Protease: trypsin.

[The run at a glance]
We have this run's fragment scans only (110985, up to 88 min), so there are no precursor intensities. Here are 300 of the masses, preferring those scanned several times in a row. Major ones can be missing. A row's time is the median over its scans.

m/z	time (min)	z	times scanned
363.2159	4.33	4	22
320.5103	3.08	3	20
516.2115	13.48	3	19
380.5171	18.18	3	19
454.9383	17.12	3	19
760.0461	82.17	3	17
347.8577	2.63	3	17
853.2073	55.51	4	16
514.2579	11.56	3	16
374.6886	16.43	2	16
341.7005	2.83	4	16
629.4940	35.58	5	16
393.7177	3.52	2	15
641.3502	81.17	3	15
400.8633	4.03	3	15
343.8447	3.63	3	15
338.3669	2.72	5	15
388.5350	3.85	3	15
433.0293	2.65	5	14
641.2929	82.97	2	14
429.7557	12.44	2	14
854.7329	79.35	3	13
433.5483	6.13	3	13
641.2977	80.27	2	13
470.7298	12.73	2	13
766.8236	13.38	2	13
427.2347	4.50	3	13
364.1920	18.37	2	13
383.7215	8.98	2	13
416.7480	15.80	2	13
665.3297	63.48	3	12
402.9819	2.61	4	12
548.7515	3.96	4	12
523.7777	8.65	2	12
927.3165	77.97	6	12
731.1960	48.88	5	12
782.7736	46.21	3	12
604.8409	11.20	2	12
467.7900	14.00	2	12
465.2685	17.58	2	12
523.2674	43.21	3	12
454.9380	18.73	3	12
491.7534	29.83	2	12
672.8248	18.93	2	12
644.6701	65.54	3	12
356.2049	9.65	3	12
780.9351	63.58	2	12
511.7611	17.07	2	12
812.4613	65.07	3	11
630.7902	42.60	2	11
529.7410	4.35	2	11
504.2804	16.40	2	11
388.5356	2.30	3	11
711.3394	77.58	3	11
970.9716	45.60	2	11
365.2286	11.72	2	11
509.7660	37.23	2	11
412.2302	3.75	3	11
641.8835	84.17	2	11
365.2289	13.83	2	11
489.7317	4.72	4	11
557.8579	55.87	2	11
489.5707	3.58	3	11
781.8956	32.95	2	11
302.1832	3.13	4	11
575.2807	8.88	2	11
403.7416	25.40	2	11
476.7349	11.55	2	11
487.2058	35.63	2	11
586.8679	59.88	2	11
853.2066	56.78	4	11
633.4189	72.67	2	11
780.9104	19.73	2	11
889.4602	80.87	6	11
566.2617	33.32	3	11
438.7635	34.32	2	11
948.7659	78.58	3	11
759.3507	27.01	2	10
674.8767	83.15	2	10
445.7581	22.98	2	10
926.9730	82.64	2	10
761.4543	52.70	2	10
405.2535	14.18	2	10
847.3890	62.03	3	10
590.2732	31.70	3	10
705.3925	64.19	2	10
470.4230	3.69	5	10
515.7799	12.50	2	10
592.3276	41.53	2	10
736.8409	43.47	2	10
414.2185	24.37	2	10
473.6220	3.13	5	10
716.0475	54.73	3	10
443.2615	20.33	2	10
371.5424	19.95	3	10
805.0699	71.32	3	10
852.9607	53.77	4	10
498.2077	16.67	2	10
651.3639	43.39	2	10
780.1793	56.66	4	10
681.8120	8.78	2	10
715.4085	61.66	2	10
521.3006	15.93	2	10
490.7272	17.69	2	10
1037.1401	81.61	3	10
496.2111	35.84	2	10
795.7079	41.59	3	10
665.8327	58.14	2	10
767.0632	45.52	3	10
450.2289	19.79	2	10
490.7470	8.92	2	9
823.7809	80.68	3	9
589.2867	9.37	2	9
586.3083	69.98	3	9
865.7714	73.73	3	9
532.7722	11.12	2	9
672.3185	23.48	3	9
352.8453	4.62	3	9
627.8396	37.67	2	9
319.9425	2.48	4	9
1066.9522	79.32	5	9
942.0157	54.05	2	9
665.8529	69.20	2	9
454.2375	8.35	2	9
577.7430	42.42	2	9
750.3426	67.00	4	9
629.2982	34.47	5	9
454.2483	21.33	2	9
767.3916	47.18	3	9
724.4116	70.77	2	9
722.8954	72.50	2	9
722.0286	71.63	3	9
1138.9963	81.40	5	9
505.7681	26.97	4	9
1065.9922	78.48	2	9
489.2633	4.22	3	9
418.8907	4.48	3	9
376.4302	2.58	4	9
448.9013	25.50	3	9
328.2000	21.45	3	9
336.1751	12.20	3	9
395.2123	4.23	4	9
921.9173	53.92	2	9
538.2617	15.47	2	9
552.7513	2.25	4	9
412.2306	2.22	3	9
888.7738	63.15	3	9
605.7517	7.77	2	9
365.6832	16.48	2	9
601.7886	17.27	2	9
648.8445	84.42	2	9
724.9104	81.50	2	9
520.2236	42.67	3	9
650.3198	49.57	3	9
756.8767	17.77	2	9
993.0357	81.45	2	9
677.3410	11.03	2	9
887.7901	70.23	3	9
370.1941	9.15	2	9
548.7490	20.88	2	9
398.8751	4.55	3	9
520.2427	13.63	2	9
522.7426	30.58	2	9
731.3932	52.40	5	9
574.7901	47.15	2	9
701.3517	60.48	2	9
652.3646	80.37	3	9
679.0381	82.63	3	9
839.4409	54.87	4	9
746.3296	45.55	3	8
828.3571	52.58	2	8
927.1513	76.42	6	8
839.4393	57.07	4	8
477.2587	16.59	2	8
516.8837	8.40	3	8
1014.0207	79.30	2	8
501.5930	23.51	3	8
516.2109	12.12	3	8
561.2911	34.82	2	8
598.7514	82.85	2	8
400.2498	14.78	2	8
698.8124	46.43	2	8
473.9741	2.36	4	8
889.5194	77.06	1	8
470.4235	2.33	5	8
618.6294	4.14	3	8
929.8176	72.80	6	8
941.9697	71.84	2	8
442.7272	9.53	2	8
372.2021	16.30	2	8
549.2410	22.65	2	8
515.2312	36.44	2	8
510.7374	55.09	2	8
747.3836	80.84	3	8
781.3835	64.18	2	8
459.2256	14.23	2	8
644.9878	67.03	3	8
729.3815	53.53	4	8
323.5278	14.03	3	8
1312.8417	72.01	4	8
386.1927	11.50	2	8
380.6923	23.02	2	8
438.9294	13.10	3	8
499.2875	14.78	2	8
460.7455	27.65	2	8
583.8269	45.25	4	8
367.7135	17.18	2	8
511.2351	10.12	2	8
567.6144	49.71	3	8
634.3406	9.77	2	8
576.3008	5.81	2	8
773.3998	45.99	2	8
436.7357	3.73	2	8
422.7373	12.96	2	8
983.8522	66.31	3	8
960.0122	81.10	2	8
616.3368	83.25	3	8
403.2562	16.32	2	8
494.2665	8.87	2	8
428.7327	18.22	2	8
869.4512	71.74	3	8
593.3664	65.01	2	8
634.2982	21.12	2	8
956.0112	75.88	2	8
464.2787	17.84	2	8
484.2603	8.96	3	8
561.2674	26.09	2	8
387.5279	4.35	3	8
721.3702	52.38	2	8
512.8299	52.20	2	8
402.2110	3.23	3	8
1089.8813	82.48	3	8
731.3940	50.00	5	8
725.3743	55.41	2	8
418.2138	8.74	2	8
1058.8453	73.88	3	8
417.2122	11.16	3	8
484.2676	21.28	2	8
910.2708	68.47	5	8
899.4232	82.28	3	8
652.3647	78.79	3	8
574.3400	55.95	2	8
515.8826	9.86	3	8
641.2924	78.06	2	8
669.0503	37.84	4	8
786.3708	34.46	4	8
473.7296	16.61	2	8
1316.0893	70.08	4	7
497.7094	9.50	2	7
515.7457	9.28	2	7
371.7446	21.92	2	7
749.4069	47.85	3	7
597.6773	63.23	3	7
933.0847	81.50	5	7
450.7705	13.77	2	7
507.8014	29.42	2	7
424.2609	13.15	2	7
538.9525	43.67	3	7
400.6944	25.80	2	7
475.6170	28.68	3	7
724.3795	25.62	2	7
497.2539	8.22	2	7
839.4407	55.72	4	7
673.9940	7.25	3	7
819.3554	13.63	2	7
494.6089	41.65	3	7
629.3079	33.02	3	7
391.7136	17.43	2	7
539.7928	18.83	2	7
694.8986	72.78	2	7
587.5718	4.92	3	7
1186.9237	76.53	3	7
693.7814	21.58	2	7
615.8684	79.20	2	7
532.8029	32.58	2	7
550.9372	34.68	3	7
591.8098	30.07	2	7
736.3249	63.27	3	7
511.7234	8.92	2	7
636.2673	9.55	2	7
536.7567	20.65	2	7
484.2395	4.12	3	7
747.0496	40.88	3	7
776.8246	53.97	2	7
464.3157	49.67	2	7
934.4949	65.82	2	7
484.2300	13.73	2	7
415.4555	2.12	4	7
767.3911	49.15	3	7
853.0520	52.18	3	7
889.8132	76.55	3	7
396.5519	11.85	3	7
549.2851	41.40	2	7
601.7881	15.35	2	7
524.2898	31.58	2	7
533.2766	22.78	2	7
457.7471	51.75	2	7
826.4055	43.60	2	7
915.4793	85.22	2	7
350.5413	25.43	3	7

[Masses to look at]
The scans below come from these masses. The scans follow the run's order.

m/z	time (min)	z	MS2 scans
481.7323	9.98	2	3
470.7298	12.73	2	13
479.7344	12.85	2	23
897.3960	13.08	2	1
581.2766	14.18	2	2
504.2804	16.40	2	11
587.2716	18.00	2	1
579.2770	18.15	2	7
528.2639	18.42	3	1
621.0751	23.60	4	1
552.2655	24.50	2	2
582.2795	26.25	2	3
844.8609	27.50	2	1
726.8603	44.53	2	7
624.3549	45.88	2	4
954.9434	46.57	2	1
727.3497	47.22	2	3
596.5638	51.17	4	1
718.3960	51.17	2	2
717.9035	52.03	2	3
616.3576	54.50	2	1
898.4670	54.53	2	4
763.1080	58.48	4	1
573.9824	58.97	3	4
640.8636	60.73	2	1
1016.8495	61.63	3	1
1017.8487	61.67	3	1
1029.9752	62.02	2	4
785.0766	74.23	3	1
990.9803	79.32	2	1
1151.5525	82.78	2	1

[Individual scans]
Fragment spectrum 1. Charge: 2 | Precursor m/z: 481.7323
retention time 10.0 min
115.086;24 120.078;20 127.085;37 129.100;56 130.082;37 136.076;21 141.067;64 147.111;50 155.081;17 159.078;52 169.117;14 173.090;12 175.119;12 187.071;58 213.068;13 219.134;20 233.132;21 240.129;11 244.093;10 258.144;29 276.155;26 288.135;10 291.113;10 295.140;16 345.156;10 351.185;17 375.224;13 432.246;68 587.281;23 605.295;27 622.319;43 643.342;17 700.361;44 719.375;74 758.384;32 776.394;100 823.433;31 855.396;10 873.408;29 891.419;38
Interpreted peaks: 147.111 -> y(1) +K, 276.155 -> y(2) +E, 375.224 -> y(3) +V, 432.246 -> y(4) +G, 622.319 -> y(5) +W[Trp->Kynurenin], 719.375 -> y(6) +P, 776.394 -> y(7) +G, 891.419 -> y(8) +D, 187.071 -> b(2) +AD, 244.093 -> b(3) +G, 258.144 -> y(2)-H2O, 605.295 -> y(5)-NH3, 351.185 -> y(6)-H2O²⁺, 758.384 -> y(7)-H2O, 873.408 -> y(8)-H2O, 159.078 -> a(2), 155.081 -> int. GP, 288.135 -> int. PW[Trp->Kynurenin], 345.156 -> int. GPW[Trp->Kynurenin]
Rank 1: ADGPW[Trp->Kynurenin]GVEK (0.90)

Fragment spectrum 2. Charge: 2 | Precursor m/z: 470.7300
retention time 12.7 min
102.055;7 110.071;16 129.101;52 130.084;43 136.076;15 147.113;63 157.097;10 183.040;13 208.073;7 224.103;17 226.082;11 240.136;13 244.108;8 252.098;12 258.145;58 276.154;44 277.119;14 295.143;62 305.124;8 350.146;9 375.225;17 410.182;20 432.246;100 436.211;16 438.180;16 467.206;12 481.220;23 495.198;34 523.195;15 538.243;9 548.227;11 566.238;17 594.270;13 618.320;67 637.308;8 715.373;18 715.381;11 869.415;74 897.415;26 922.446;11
Relative to scan 1, this peptide measures about 22.00 Da lighter. The peaks in common include scan 1's y(1), y(2), y(3) and y(4). Moved by the same mass: that scan's y(8) to 869.415.
Interpreted peaks: 147.113 -> y(1) +K, 276.154 -> y(2) +E, 375.225 -> y(3) +V, 432.246 -> y(4) +G, 618.320 -> y(5) +W, 715.381 -> y(6) +P, 869.415 -> y(8) +D[Dehydrated]G, 226.082 -> b(3) +AD[Dehydrated]G, 566.238 -> b(6) +PWG, 129.101 -> y(1)-H2O, 130.084 -> y(1)-NH3, 258.145 -> y(2)-H2O, 208.073 -> b(3)-H2O, 305.124 -> b(4)-H2O, 548.227 -> b(6)-H2O, 538.243 -> a(6), 157.097 -> int. GV, 244.108 -> int. WG, 252.098 -> int. D[Dehydrated]GP, 438.180 -> int. D[Dehydrated]GPW, 102.055 -> Imm-E
Rank 1: AD[Dehydrated]GPWGVEK (0.90)

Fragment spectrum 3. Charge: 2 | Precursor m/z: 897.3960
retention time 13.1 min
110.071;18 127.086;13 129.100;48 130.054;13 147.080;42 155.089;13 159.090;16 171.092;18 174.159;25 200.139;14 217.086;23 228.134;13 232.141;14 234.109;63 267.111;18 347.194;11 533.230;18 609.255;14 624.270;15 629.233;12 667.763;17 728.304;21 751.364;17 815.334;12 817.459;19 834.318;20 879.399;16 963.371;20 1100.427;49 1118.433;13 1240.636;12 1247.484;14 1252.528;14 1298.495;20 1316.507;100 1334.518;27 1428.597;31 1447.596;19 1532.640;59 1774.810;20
Interpreted peaks: 234.109 -> y(2) +SQ, 347.194 -> y(3) +I, 629.233 -> b(5), 728.304 -> b(6) +V, 815.334 -> b(7) +S, 1118.433 -> b(10) +SSE, 1247.484 -> b(11) +E, 1334.518 -> b(12) +S, 667.763 -> b(12)²⁺, 1447.596 -> b(13) +I, 1100.427 -> b(10)-H2O, 1316.507 -> b(12)-H2O, 267.111 -> int. EH, 110.071 -> Imm-H
Rank 1: NTM[Oxidation]EHVSSSEESIISQ (0.98)

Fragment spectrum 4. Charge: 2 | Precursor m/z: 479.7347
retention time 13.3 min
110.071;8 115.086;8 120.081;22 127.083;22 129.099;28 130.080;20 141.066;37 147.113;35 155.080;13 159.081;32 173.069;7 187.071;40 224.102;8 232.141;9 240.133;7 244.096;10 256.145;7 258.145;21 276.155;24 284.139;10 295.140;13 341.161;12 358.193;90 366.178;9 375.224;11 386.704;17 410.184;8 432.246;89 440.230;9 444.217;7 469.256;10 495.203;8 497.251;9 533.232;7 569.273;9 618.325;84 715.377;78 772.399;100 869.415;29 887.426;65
Against scan 1, this peptide measures about 4.00 Da lighter. The peaks in common include scan 1's b(2), b(3), y(1), y(2), y(3) and y(4). Moved by the same mass: scan 1's y(5) to 618.325, y(6) to 715.377, y(7) to 772.399, y(8) to 887.426.
Interpreted peaks: 147.113 -> y(1) +K, 276.155 -> y(2) +E, 375.224 -> y(3) +V, 432.246 -> y(4) +G, 618.325 -> y(5) +W, 715.377 -> y(6) +P, 358.193 -> y(6)²⁺, 772.399 -> y(7) +G, 386.704 -> y(7)²⁺, 887.426 -> y(8) +D, 444.217 -> y(8)²⁺, 187.071 -> b(2) +AD, 244.096 -> b(3) +G, 258.145 -> y(2)-H2O, 869.415 -> y(8)-H2O, 155.080 -> int. GP, 256.145 -> int. PW-CO, 284.139 -> int. PW, 341.161 -> int. GPW, 440.230 -> int. PWGV, 569.273 -> int. PWGVE
Rank 1: ADGPWGVEK (0.99)

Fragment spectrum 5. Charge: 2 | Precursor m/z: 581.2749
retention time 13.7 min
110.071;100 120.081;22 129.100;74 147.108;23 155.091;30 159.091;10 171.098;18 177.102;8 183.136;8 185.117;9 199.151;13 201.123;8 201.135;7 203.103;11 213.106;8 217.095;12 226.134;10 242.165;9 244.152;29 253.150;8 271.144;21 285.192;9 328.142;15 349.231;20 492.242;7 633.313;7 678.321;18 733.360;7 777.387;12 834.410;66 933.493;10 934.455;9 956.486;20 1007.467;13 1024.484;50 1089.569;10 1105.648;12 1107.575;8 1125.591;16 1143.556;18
Interpreted peaks: 492.242 -> y(4), 678.321 -> y(5) +W, 777.387 -> y(6) +V, 834.410 -> y(7) +G, 1024.484 -> y(8) +W[Trp->Kynurenin], 328.142 -> b(2) +HW[Trp->Kynurenin], 1007.467 -> y(8)-NH3, 110.071 -> Imm-H, 159.091 -> Imm-W
Rank 1: HW[Trp->Kynurenin]GVWTSER (0.90)

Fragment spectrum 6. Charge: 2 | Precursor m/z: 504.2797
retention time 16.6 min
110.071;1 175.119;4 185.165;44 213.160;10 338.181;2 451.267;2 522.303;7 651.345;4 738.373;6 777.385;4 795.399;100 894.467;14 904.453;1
Interpreted peaks: 175.119 -> y(1) +R, 338.181 -> y(2) +Y, 451.267 -> y(3) +L, 522.303 -> y(4) +A, 651.345 -> y(5) +E, 738.373 -> y(6) +S, 795.399 -> y(7) +G, 894.467 -> y(8) +V, 213.160 -> b(2) +LV, 777.385 -> y(7)-H2O, 185.165 -> a(2)
Rank 1: LVGSEALYR (0.99)

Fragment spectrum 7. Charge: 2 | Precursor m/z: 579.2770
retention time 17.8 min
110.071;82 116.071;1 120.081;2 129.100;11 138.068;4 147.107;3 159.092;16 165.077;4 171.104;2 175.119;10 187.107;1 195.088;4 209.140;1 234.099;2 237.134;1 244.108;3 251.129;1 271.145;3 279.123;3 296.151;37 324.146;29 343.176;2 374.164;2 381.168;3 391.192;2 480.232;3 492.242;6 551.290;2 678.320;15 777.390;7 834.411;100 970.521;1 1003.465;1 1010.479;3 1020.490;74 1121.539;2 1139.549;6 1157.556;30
Compared with scan 5, the neutral mass is about 4.00 Da lighter. The peaks in common include that scan's y(4), y(5), y(6) and y(7). Moved by the same mass: scan 5's b(2) to 324.146, y(8) to 1020.490.
Interpreted peaks: 175.119 -> y(1) +R, 391.192 -> y(3) +SE, 492.242 -> y(4) +T, 678.320 -> y(5) +W, 777.390 -> y(6) +V, 834.411 -> y(7) +G, 1020.490 -> y(8) +W, 324.146 -> b(2) +HW, 381.168 -> b(3) +G, 480.232 -> b(4) +V, 374.164 -> y(3)-NH3, 1003.465 -> y(8)-NH3, 296.151 -> a(2), 1157.556 -> precursor, 244.108 -> int. WG, 343.176 -> int. WGV, 110.071 -> Imm-H, 159.092 -> Imm-W
Rank 1: HWGVWTSER (0.99)

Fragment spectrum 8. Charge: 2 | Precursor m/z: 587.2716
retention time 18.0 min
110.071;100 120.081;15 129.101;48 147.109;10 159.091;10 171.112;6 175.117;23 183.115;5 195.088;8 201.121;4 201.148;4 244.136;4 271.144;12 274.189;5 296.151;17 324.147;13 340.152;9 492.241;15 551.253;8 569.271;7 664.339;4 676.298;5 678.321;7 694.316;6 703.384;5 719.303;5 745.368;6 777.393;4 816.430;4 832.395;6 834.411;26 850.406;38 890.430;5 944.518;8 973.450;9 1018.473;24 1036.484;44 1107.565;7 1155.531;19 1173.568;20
Interpreted peaks: 175.117 -> y(1) +R, 492.241 -> y(4) +TSE, 694.316 -> y(5) +W[Oxidation], 850.406 -> y(7) +GV, 1036.484 -> y(8) +W, 324.147 -> b(2) +HW, 676.298 -> y(5)-H2O, 832.395 -> y(7)-H2O, 1018.473 -> y(8)-H2O, 296.151 -> a(2), 110.071 -> Imm-H, 159.091 -> Imm-W
Rank 1: HWGVW[Oxidation]TSER (0.35); else other (0.65)

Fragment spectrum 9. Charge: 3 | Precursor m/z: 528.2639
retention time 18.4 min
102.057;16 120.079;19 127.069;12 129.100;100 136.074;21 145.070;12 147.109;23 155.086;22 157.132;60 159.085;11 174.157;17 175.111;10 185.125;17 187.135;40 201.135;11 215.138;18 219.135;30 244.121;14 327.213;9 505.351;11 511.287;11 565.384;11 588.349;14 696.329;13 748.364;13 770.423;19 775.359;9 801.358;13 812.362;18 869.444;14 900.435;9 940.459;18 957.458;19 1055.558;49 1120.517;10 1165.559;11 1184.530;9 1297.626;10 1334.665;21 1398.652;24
Interpreted peaks: 812.362 -> y(7), 940.459 -> y(8) +K, 1184.530 -> y(10) +ED, 1297.626 -> y(11) +L, 1398.652 -> y(12) +T, 185.125 -> b(2) +AI, 748.364 -> y(7)-CH4SO, 1334.665 -> y(12)-CH4SO, 157.132 -> a(2), 102.057 -> Imm-E, 120.079 -> Imm-F
Rank 1: AITLEDKFENM[Oxidation]GAK (0.90)

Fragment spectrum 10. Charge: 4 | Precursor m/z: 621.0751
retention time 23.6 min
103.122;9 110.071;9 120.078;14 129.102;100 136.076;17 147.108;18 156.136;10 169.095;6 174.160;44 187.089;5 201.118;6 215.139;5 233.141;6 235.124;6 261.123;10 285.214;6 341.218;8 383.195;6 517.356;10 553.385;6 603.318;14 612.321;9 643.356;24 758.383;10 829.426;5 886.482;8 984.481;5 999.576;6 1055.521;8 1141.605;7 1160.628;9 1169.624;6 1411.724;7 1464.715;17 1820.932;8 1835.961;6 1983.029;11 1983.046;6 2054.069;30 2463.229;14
Interpreted peaks: 643.356 -> y(5), 758.383 -> y(6) +D, 886.482 -> y(7) +K, 1835.961 -> y(15), 1983.029 -> y(16) +F, 2054.069 -> y(17) +A, 129.102 -> y(1)-H2O, 1464.715 -> b(13)-H2O, 1820.932 -> b(16)-H2O, 110.071 -> Imm-H, 120.078 -> Imm-F, 136.076 -> Imm-Y
Rank 1: QGEIAFEERPVPEIKDPHYVK (0.90)

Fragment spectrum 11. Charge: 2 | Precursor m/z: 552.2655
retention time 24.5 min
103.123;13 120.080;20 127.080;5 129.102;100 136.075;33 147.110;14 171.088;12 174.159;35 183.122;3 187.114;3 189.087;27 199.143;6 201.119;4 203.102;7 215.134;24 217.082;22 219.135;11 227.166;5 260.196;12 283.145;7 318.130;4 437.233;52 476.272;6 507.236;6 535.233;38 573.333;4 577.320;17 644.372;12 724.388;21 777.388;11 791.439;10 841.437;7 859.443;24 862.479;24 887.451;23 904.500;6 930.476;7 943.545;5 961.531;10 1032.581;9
Interpreted peaks: 260.196 -> y(2) +LK, 476.272 -> y(4) +TD, 577.320 -> y(5) +T, 724.388 -> y(6) +F, 887.451 -> y(7) +Y, 217.082 -> b(2) +SE, 129.102 -> y(1)-H2O, 189.087 -> a(2), 318.130 -> int. TTD, 120.080 -> Imm-F, 136.075 -> Imm-Y
Rank 1: SEYFTTDLK (0.99)

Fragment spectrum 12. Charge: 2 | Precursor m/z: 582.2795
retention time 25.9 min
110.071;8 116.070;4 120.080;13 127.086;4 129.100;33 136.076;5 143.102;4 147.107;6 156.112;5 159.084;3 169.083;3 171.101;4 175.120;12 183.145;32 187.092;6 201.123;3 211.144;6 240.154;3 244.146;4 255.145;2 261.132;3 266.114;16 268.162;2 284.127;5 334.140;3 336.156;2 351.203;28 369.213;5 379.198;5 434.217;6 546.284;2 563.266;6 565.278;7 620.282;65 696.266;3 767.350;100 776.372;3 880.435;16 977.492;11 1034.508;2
Interpreted peaks: 175.120 -> y(1) +R, 434.217 -> y(3) +QM, 563.266 -> y(4) +E, 620.282 -> y(5) +G, 767.350 -> y(6) +F, 880.435 -> y(7) +I, 977.492 -> y(8) +P, 1034.508 -> y(9) +G, 284.127 -> b(3) +EGP, 266.114 -> b(3)-H2O, 379.198 -> b(4)-H2O, 211.144 -> int. PI, 334.140 -> int. FGE, 120.080 -> Imm-F
Rank 1: EGPIFGEQMR (0.99)

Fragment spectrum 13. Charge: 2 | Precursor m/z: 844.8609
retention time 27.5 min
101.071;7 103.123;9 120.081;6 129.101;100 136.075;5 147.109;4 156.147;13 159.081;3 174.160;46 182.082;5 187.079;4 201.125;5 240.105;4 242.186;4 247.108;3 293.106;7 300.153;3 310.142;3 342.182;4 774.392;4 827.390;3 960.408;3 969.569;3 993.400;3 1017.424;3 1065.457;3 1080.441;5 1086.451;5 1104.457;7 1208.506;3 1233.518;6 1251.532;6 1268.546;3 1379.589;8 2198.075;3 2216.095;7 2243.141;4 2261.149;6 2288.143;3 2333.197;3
Interpreted peaks: 182.082 -> y(1) +Y, 310.142 -> y(2) +Q, 300.153 -> b(3) +ADL, 960.408 -> b(9), 1017.424 -> b(10) +G, 1104.457 -> b(11) +S, 1251.532 -> b(12) +F, 1379.589 -> b(13) +Q, 1086.451 -> b(11)-H2O, 1233.518 -> b(12)-H2O, 101.071 -> Imm-Q, 120.081 -> Imm-F, 136.075 -> Imm-Y
Rank 1: ADLSGYTHDGSFQQY (0.99)

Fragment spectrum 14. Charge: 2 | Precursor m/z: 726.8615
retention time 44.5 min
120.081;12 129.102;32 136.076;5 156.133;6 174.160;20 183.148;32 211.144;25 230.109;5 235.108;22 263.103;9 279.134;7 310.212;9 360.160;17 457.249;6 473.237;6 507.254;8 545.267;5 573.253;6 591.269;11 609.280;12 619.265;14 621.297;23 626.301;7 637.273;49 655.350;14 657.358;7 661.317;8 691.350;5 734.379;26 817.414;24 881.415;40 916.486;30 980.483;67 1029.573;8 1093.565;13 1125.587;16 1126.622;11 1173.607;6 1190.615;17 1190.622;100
Interpreted peaks: 507.254 -> y(5), 621.297 -> y(6) +N, 734.379 -> y(7) +L, 881.415 -> y(8) +M[Oxidation], 980.483 -> y(9) +V, 1093.565 -> y(10) +I, 1190.622 -> y(11) +P, 263.103 -> b(2) +DF, 360.160 -> b(3) +P, 473.237 -> b(4) +I, 817.414 -> y(8)-CH4SO, 916.486 -> y(9)-CH4SO, 1029.573 -> y(10)-CH4SO, 1126.622 -> y(11)-CH4SO, 1173.607 -> y(11)-NH3, 655.350 -> b(6)-CH4SO, 235.108 -> a(2), 183.148 -> int. PI-CO, 211.144 -> int. PI, 310.212 -> int. PIV, 457.249 -> int. PIVM[Oxidation], 120.081 -> Imm-F
Rank 1: DFPIVM[Oxidation]LNSTGSR (0.99)

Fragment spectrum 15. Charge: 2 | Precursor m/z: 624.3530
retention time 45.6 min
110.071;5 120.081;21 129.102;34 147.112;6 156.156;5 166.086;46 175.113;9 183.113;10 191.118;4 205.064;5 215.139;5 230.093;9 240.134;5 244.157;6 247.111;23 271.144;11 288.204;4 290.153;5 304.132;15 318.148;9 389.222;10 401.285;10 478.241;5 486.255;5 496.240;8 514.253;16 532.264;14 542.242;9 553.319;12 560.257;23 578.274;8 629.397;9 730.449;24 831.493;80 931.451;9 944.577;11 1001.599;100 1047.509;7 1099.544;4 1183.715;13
Interpreted peaks: 288.204 -> y(2) +IR, 401.285 -> y(3) +I, 629.397 -> y(5) +LD, 730.449 -> y(6) +T, 831.493 -> y(7) +T, 944.577 -> y(8) +I, 1001.599 -> y(9) +G, 247.111 -> b(2) +VM[Oxidation], 304.132 -> b(3) +G, 183.113 -> b(2)-CH4SO, 240.134 -> b(3)-CH4SO, 205.064 -> int. M[Oxidation]G, 215.139 -> int. IT, 318.148 -> int. M[Oxidation]GI
Rank 1: VM[Oxidation]GITTLDIIR (0.99)

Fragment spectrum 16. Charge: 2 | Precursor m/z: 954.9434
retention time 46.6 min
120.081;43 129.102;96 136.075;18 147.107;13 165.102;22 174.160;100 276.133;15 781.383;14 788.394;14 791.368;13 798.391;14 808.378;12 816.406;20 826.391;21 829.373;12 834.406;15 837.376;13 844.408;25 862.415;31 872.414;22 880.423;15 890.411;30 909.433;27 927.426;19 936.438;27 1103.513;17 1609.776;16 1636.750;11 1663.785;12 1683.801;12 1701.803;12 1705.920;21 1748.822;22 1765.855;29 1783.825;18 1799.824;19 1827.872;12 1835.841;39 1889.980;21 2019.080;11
Interpreted peaks: 1103.513 -> y(8), 276.133 -> b(2) +FQ, 129.102 -> y(1)-H2O, 826.391 -> y(6)-NH3, 808.378 -> y(13)-H2O²⁺, 872.414 -> y(14)-H2O²⁺, 120.081 -> Imm-F, 136.075 -> Imm-Y
Rank 1: FQSNTDLMEQYLYEK (0.60); else other (0.40)

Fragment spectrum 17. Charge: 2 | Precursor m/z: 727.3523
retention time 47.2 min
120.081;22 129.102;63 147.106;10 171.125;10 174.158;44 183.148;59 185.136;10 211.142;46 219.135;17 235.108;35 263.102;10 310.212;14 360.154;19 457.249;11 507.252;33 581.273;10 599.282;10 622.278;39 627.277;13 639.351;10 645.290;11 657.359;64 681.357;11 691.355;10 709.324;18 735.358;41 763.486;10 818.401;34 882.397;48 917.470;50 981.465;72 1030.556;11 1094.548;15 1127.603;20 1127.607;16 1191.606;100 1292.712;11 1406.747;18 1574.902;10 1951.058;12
Against scan 14, this peptide measures about 0.98 Da heavier. Recurring here: that scan's b(2), b(3) and y(5). Shifted by that mass: scan 14's y(6) to 622.278, y(7) to 735.358, y(8) to 882.397, y(9) to 981.465, y(10) to 1094.548.
Interpreted peaks: 507.252 -> y(5), 622.278 -> y(6) +N[Deamidated], 735.358 -> y(7) +L, 882.397 -> y(8) +M[Oxidation], 981.465 -> y(9) +V, 1094.548 -> y(10) +I, 1191.606 -> y(11) +P, 263.102 -> b(2) +DF, 360.154 -> b(3) +P, 818.401 -> y(8)-CH4SO, 917.470 -> y(9)-CH4SO, 1030.556 -> y(10)-CH4SO, 1127.603 -> y(11)-CH4SO, 235.108 -> a(2), 183.148 -> int. PI-CO, 211.142 -> int. PI, 310.212 -> int. PIV, 457.249 -> int. PIVM[Oxidation], 120.081 -> Imm-F
Rank 1: DFPIVM[Oxidation]LN[Deamidated]STGSR (0.99)

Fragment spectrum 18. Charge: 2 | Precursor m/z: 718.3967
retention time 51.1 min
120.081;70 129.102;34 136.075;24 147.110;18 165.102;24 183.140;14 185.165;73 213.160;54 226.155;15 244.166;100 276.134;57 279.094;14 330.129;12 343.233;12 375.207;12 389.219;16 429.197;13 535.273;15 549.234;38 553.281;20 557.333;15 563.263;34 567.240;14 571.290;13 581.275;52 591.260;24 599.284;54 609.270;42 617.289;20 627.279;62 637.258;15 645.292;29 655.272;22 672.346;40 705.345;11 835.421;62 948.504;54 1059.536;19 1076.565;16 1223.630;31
Interpreted peaks: 244.166 -> y(2) +PK, 343.233 -> y(3) +V, 557.333 -> y(5) +DV, 835.421 -> y(7) +YN[Deamidated], 948.504 -> y(8) +L, 1076.565 -> y(9) +Q, 1223.630 -> y(10) +F, 213.160 -> b(2) +IV, 129.102 -> y(1)-H2O, 226.155 -> y(2)-H2O, 1059.536 -> y(9)-NH3, 185.165 -> a(2), 276.134 -> int. FQ, 330.129 -> int. N[Deamidated]DV, 389.219 -> int. FQL, 429.197 -> int. N[Deamidated]DVV, 120.081 -> Imm-F, 136.075 -> Imm-Y
Rank 1: IVFQLYN[Deamidated]DVVPK (0.99)

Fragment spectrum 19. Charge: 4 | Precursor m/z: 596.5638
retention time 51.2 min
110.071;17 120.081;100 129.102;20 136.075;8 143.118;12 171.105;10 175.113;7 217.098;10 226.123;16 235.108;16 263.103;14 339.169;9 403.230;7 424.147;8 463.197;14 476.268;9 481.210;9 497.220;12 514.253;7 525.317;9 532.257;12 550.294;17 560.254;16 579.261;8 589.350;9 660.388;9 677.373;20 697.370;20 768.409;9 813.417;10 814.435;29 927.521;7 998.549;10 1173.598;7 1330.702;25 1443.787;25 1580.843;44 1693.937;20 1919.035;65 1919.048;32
Interpreted peaks: 677.373 -> y(5), 814.435 -> y(6) +H, 927.521 -> y(7) +L, 998.549 -> y(8) +A, 1330.702 -> y(11) +GFQ, 1443.787 -> y(12) +L, 1580.843 -> y(13) +H, 1693.937 -> y(14) +L, 1919.035 -> y(16) +PQ, 263.103 -> b(2) +FD, 235.108 -> a(2), 589.350 -> int. PQLHL, 110.071 -> Imm-H, 120.081 -> Imm-F
Rank 1: FDTTPQLHLGFQALHQFQVR (0.99)

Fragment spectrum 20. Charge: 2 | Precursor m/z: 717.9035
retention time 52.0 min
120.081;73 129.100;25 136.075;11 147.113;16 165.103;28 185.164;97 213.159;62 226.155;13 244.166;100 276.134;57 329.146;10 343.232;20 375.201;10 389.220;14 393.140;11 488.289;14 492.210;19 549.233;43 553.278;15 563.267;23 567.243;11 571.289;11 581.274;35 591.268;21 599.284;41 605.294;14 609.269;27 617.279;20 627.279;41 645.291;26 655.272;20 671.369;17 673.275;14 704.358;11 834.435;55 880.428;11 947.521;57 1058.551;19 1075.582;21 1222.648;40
Against scan 18, this peptide measures about 0.99 Da lighter. The peaks in common include that scan's b(2), y(2) and y(3). Shifted by that mass: that scan's y(7) to 834.435, y(8) to 947.521, y(9) to 1075.582, y(10) to 1222.648.
Interpreted peaks: 147.113 -> y(1) +K, 244.166 -> y(2) +P, 343.232 -> y(3) +V, 671.369 -> y(6) +NDV, 834.435 -> y(7) +Y, 947.521 -> y(8) +L, 1075.582 -> y(9) +Q, 1222.648 -> y(10) +F, 213.159 -> b(2) +IV, 488.289 -> b(4) +FQ, 226.155 -> y(2)-H2O, 1058.551 -> y(9)-NH3, 185.164 -> a(2), 276.134 -> int. FQ, 329.146 -> int. NDV, 375.201 -> int. VFQ, 389.220 -> int. FQL, 393.140 -> int. YND, 492.210 -> int. YNDV, 120.081 -> Imm-F, 136.075 -> Imm-Y
Rank 1: IVFQLYNDVVPK (0.99)

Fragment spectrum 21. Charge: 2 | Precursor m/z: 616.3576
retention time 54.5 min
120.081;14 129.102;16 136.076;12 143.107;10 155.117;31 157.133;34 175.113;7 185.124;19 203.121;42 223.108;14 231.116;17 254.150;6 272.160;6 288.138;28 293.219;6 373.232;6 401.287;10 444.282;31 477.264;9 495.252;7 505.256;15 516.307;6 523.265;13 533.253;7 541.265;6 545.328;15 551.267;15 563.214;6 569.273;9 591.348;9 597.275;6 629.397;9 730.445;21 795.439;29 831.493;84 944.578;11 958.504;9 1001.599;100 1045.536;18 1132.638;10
Compared with scan 15, this peptide measures about 15.99 Da lighter. Recurring here: that scan's y(3), y(5), y(6), y(7), y(8) and y(9). Moved by the same mass: scan 15's b(2) to 231.116, b(3) to 288.138.
Interpreted peaks: 401.287 -> y(3) +IIR, 629.397 -> y(5) +LD, 730.445 -> y(6) +T, 831.493 -> y(7) +T, 944.578 -> y(8) +I, 1001.599 -> y(9) +G, 1132.638 -> y(10) +M, 231.116 -> b(2) +VM, 288.138 -> b(3) +G, 203.121 -> a(2)
Rank 1: VMGITTLDIIR (0.99)
Another precursor seems to contribute: ALSYGFFPSLK, charge 2, m/z 615.33; its peaks: 272.160 -> b(3), 444.282 -> y(4), 591.348 -> y(5), 795.439 -> y(7), 958.504 -> y(8), 1045.536 -> y(9)

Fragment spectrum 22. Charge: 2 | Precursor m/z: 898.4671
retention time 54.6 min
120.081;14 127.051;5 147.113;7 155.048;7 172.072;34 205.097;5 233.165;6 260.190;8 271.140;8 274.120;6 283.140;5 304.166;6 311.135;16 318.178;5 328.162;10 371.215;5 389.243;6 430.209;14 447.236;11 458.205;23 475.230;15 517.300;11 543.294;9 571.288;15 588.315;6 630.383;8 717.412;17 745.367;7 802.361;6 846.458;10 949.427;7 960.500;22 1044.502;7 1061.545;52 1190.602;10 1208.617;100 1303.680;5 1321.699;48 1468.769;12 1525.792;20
Interpreted peaks: 147.113 -> y(1) +K, 389.243 -> y(3) +EI, 517.300 -> y(4) +Q, 630.383 -> y(5) +L, 717.412 -> y(6) +S, 846.458 -> y(7) +E, 960.500 -> y(8) +N, 1061.545 -> y(9) +T, 1208.617 -> y(10) +F, 1321.699 -> y(11) +I, 1468.769 -> y(12) +F, 1525.792 -> y(13) +G, 172.072 -> b(2) +GN, 271.140 -> b(3) +V, 328.162 -> b(4) +G, 475.230 -> b(5) +F, 588.315 -> b(6) +I, 1190.602 -> y(10)-H2O, 1303.680 -> y(11)-H2O, 155.048 -> b(2)-NH3, 311.135 -> b(4)-NH3, 458.205 -> b(5)-NH3, 571.288 -> b(6)-NH3, 447.236 -> a(5), 205.097 -> int. GF, 304.166 -> int. VGF, 120.081 -> Imm-F
Rank 1: GNVGFIFTNESLQEIK (0.99)

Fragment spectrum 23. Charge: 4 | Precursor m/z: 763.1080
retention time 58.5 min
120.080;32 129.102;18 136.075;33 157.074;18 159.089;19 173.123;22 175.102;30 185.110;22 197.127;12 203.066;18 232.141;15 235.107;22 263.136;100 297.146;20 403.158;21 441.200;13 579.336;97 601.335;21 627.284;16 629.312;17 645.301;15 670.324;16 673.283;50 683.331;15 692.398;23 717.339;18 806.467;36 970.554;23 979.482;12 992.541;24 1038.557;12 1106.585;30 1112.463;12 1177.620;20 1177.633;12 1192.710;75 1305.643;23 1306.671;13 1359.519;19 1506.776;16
Interpreted peaks: 232.141 -> y(2) +GR, 579.336 -> y(5) +PHL, 806.467 -> y(7) +NL, 992.541 -> y(8) +W, 1106.585 -> y(9) +N, 1177.620 -> y(10) +A, 1306.671 -> y(11) +E, 1506.776 -> y(13) +TV, 203.066 -> b(2) +SD, 1359.519 -> b(11), 120.080 -> Imm-F, 136.075 -> Imm-Y, 159.089 -> Imm-W
Rank 1: SDDTFYDHYSQLATVEANWNLPHLGR (0.90)

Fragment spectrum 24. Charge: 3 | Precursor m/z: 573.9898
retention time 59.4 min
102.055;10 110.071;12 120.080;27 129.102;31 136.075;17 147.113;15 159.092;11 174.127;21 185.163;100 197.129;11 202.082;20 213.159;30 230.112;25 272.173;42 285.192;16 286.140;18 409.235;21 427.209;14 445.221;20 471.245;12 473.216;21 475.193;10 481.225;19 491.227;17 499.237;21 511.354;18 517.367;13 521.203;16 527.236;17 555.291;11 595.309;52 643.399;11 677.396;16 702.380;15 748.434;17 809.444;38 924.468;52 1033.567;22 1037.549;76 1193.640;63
Interpreted peaks: 272.173 -> y(2) +PR, 409.235 -> y(3) +H, 595.309 -> y(4) +W, 809.444 -> y(6) +TI, 924.468 -> y(7) +D, 1037.549 -> y(8) +L, 1193.640 -> y(10) +GV, 213.159 -> b(2) +IV, 185.163 -> a(2), 202.082 -> int. NS, 110.071 -> Imm-H, 159.092 -> Imm-W
Rank 1: IVNSLGVLDTIWHPR (0.50); else LVNSLGVLDTIWHPR (0.50)

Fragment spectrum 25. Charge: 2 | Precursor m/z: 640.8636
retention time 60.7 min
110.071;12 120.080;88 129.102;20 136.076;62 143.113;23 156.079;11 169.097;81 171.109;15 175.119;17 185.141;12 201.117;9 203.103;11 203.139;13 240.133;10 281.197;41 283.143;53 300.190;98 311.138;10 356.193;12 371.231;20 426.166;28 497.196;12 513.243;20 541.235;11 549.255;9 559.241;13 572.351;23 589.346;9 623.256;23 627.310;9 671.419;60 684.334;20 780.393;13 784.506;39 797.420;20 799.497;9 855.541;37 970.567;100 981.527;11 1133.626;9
Interpreted peaks: 203.139 -> y(2) +AL, 300.190 -> y(3) +P, 371.231 -> y(4) +A, 356.193 -> b(4), 684.334 -> b(7) +VND, 797.420 -> b(8) +I, 981.527 -> b(10) +IA, 780.393 -> b(8)-NH3
Rank 1: AVANVNDIIAPAL (0.99)

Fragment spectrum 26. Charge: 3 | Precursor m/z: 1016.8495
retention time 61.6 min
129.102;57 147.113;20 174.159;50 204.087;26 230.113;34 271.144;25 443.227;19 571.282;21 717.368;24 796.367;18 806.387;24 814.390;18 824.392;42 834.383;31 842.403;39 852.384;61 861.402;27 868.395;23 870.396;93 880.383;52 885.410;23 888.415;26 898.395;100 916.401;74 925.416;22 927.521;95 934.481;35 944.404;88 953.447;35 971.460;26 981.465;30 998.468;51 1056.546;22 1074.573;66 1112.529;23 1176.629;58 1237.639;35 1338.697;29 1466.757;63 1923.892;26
Interpreted peaks: 147.113 -> y(1) +K, 717.368 -> y(6), 927.521 -> y(8) +PI, 1074.573 -> y(9) +F, 1237.639 -> y(10) +Y, 1338.697 -> y(11) +T, 1466.757 -> y(13) +GA, 230.113 -> b(2) +QT, 443.227 -> b(4) +NV, 571.282 -> b(5) +Q, 885.410 -> b(9), 1112.529 -> b(12) +GGI, 129.102 -> y(1)-H2O, 796.367 -> b(8)-H2O, 868.395 -> b(9)-NH3, 925.416 -> b(10)-NH3
Rank 1: QTNVQGGEAGGITQQIGATYFPIEAIEQK (0.90)

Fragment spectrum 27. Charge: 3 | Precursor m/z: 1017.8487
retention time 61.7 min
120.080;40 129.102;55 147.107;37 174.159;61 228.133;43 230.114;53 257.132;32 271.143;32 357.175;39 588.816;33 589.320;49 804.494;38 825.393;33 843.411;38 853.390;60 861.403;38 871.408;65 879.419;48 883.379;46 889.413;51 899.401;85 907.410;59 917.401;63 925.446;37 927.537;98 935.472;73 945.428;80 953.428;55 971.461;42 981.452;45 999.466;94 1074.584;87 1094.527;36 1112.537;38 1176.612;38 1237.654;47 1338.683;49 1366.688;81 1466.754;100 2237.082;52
Interpreted peaks: 1074.584 -> y(9), 1237.654 -> y(10) +Y, 1338.683 -> y(11) +T, 1466.754 -> y(13) +GA, 230.114 -> b(2) +QT, 999.466 -> b(11), 1112.537 -> b(12) +I, 129.102 -> y(1)-H2O, 981.452 -> b(11)-H2O, 1094.527 -> b(12)-H2O, 971.461 -> a(11), 228.133 -> int. GGI, 120.080 -> Imm-F
Rank 1: QTNVQGGEAGGITQQIGATYFPIEAIEQK at M+3 (0.85); else other (0.15)

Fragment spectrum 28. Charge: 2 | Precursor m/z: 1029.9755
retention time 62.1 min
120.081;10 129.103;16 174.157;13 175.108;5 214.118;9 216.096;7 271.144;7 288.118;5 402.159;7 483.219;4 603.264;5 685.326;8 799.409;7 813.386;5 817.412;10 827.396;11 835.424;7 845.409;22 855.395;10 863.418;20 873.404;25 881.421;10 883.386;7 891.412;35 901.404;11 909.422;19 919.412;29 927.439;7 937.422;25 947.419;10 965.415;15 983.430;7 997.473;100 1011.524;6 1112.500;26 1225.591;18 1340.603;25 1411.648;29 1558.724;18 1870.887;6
Interpreted peaks: 685.326 -> y(5), 813.386 -> y(6) +Q, 997.473 -> y(8) +PS, 1112.500 -> y(9) +D, 1225.591 -> y(10) +L, 1340.603 -> y(11) +D, 1411.648 -> y(12) +A, 1558.724 -> y(13) +F, 214.118 -> b(2) +VN, 883.386 -> y(7)-NH3, 483.219 -> b(5)-H2O, 216.096 -> int. NT, 288.118 -> int. TDA, 402.159 -> int. NTDA, 120.081 -> Imm-F
Rank 1: VNTDAFADLDPSQYFEAR (0.99)

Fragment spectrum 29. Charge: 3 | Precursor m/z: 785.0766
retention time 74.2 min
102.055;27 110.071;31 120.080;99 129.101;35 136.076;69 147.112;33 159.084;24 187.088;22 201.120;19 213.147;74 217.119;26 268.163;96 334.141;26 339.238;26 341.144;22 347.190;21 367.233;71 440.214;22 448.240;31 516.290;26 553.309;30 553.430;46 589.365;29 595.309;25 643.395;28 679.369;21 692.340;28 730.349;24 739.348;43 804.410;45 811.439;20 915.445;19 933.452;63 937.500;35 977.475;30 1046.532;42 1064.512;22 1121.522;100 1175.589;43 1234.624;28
Interpreted peaks: 147.112 -> y(1) +K, 347.190 -> y(3) +AE, 448.240 -> y(4) +T, 804.410 -> y(7) +DQL, 933.452 -> y(8) +E, 1046.532 -> y(9) +L, 1175.589 -> y(10) +E, 937.500 -> b(9), 129.101 -> y(1)-H2O, 915.445 -> y(8)-H2O, 341.144 -> int. PNE, 440.214 -> int. PNEV, 102.055 -> Imm-E
Rank 1: VLLPNEVDGLQELEDQLTAEK (0.90)

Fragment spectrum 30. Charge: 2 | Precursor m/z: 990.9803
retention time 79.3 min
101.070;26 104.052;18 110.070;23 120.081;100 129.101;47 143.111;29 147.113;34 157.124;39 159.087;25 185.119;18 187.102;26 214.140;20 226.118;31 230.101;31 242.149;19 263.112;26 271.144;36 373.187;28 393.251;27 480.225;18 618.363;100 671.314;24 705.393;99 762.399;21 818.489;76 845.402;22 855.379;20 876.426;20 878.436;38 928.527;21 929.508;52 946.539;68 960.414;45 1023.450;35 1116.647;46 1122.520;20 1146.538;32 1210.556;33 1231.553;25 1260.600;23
Interpreted peaks: no ion series assigned
Rank 1: none found

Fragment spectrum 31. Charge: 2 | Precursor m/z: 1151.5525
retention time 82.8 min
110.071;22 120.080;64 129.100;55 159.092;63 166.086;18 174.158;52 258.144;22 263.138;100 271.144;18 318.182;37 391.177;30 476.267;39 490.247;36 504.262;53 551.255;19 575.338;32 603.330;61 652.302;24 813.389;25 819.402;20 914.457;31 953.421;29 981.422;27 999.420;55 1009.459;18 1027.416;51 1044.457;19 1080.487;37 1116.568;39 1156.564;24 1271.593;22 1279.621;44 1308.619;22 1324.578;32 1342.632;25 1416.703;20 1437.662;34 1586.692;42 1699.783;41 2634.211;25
Interpreted peaks: 166.086 -> y(1) +F, 263.138 -> y(2) +P, 813.389 -> y(7), 1156.564 -> y(10) +LET, 1271.593 -> y(11) +D, 1342.632 -> y(12) +A, 1586.692 -> y(14) +DE, 1699.783 -> y(15) +I, 318.182 -> b(3) +LGF, 504.262 -> b(4) +W, 603.330 -> b(5) +V, 476.267 -> a(4), 575.338 -> a(5), 391.177 -> int. GFW, 490.247 -> int. GFWV, 110.071 -> Imm-H, 120.080 -> Imm-F, 159.092 -> Imm-W
Rank 1: LGFWVIDEADLETHGVQEPF (0.99)

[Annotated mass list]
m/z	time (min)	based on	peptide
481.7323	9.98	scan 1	ADGPW[Trp->Kynurenin]GVEK
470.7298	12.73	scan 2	AD[Dehydrated]GPWGVEK
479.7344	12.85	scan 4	ADGPWGVEK
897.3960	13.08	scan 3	NTM[Oxidation]EHVSSSEESIISQ
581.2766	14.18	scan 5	HW[Trp->Kynurenin]GVWTSER
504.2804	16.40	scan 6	LVGSEALYR
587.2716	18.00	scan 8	HWGVW[Oxidation]TSER (only a guess)
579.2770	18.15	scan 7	HWGVWTSER
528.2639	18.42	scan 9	AITLEDKFENM[Oxidation]GAK
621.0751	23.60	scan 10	QGEIAFEERPVPEIKDPHYVK
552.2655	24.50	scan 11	SEYFTTDLK
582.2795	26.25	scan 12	EGPIFGEQMR
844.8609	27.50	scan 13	ADLSGYTHDGSFQQY
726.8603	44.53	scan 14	DFPIVM[Oxidation]LNSTGSR
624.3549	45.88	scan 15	VM[Oxidation]GITTLDIIR
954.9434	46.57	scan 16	FQSNTDLMEQYLYEK (uncertain)
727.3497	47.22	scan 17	DFPIVM[Oxidation]LN[Deamidated]STGSR
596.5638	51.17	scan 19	FDTTPQLHLGFQALHQFQVR
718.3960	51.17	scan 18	IVFQLYN[Deamidated]DVVPK
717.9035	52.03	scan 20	IVFQLYNDVVPK
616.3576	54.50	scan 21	VMGITTLDIIR
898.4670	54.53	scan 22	GNVGFIFTNESLQEIK
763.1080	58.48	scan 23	SDDTFYDHYSQLATVEANWNLPHLGR
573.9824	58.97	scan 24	IVNSLGVLDTIWHPR (I or L uncertain)
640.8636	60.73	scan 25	AVANVNDIIAPAL
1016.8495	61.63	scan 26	QTNVQGGEAGGITQQIGATYFPIEAIEQK
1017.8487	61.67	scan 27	QTNVQGGEAGGITQQIGATYFPIEAIEQK at M+3
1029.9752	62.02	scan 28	VNTDAFADLDPSQYFEAR
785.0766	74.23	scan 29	VLLPNEVDGLQELEDQLTAEK
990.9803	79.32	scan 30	not assigned
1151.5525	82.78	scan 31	LGFWVIDEADLETHGVQEPF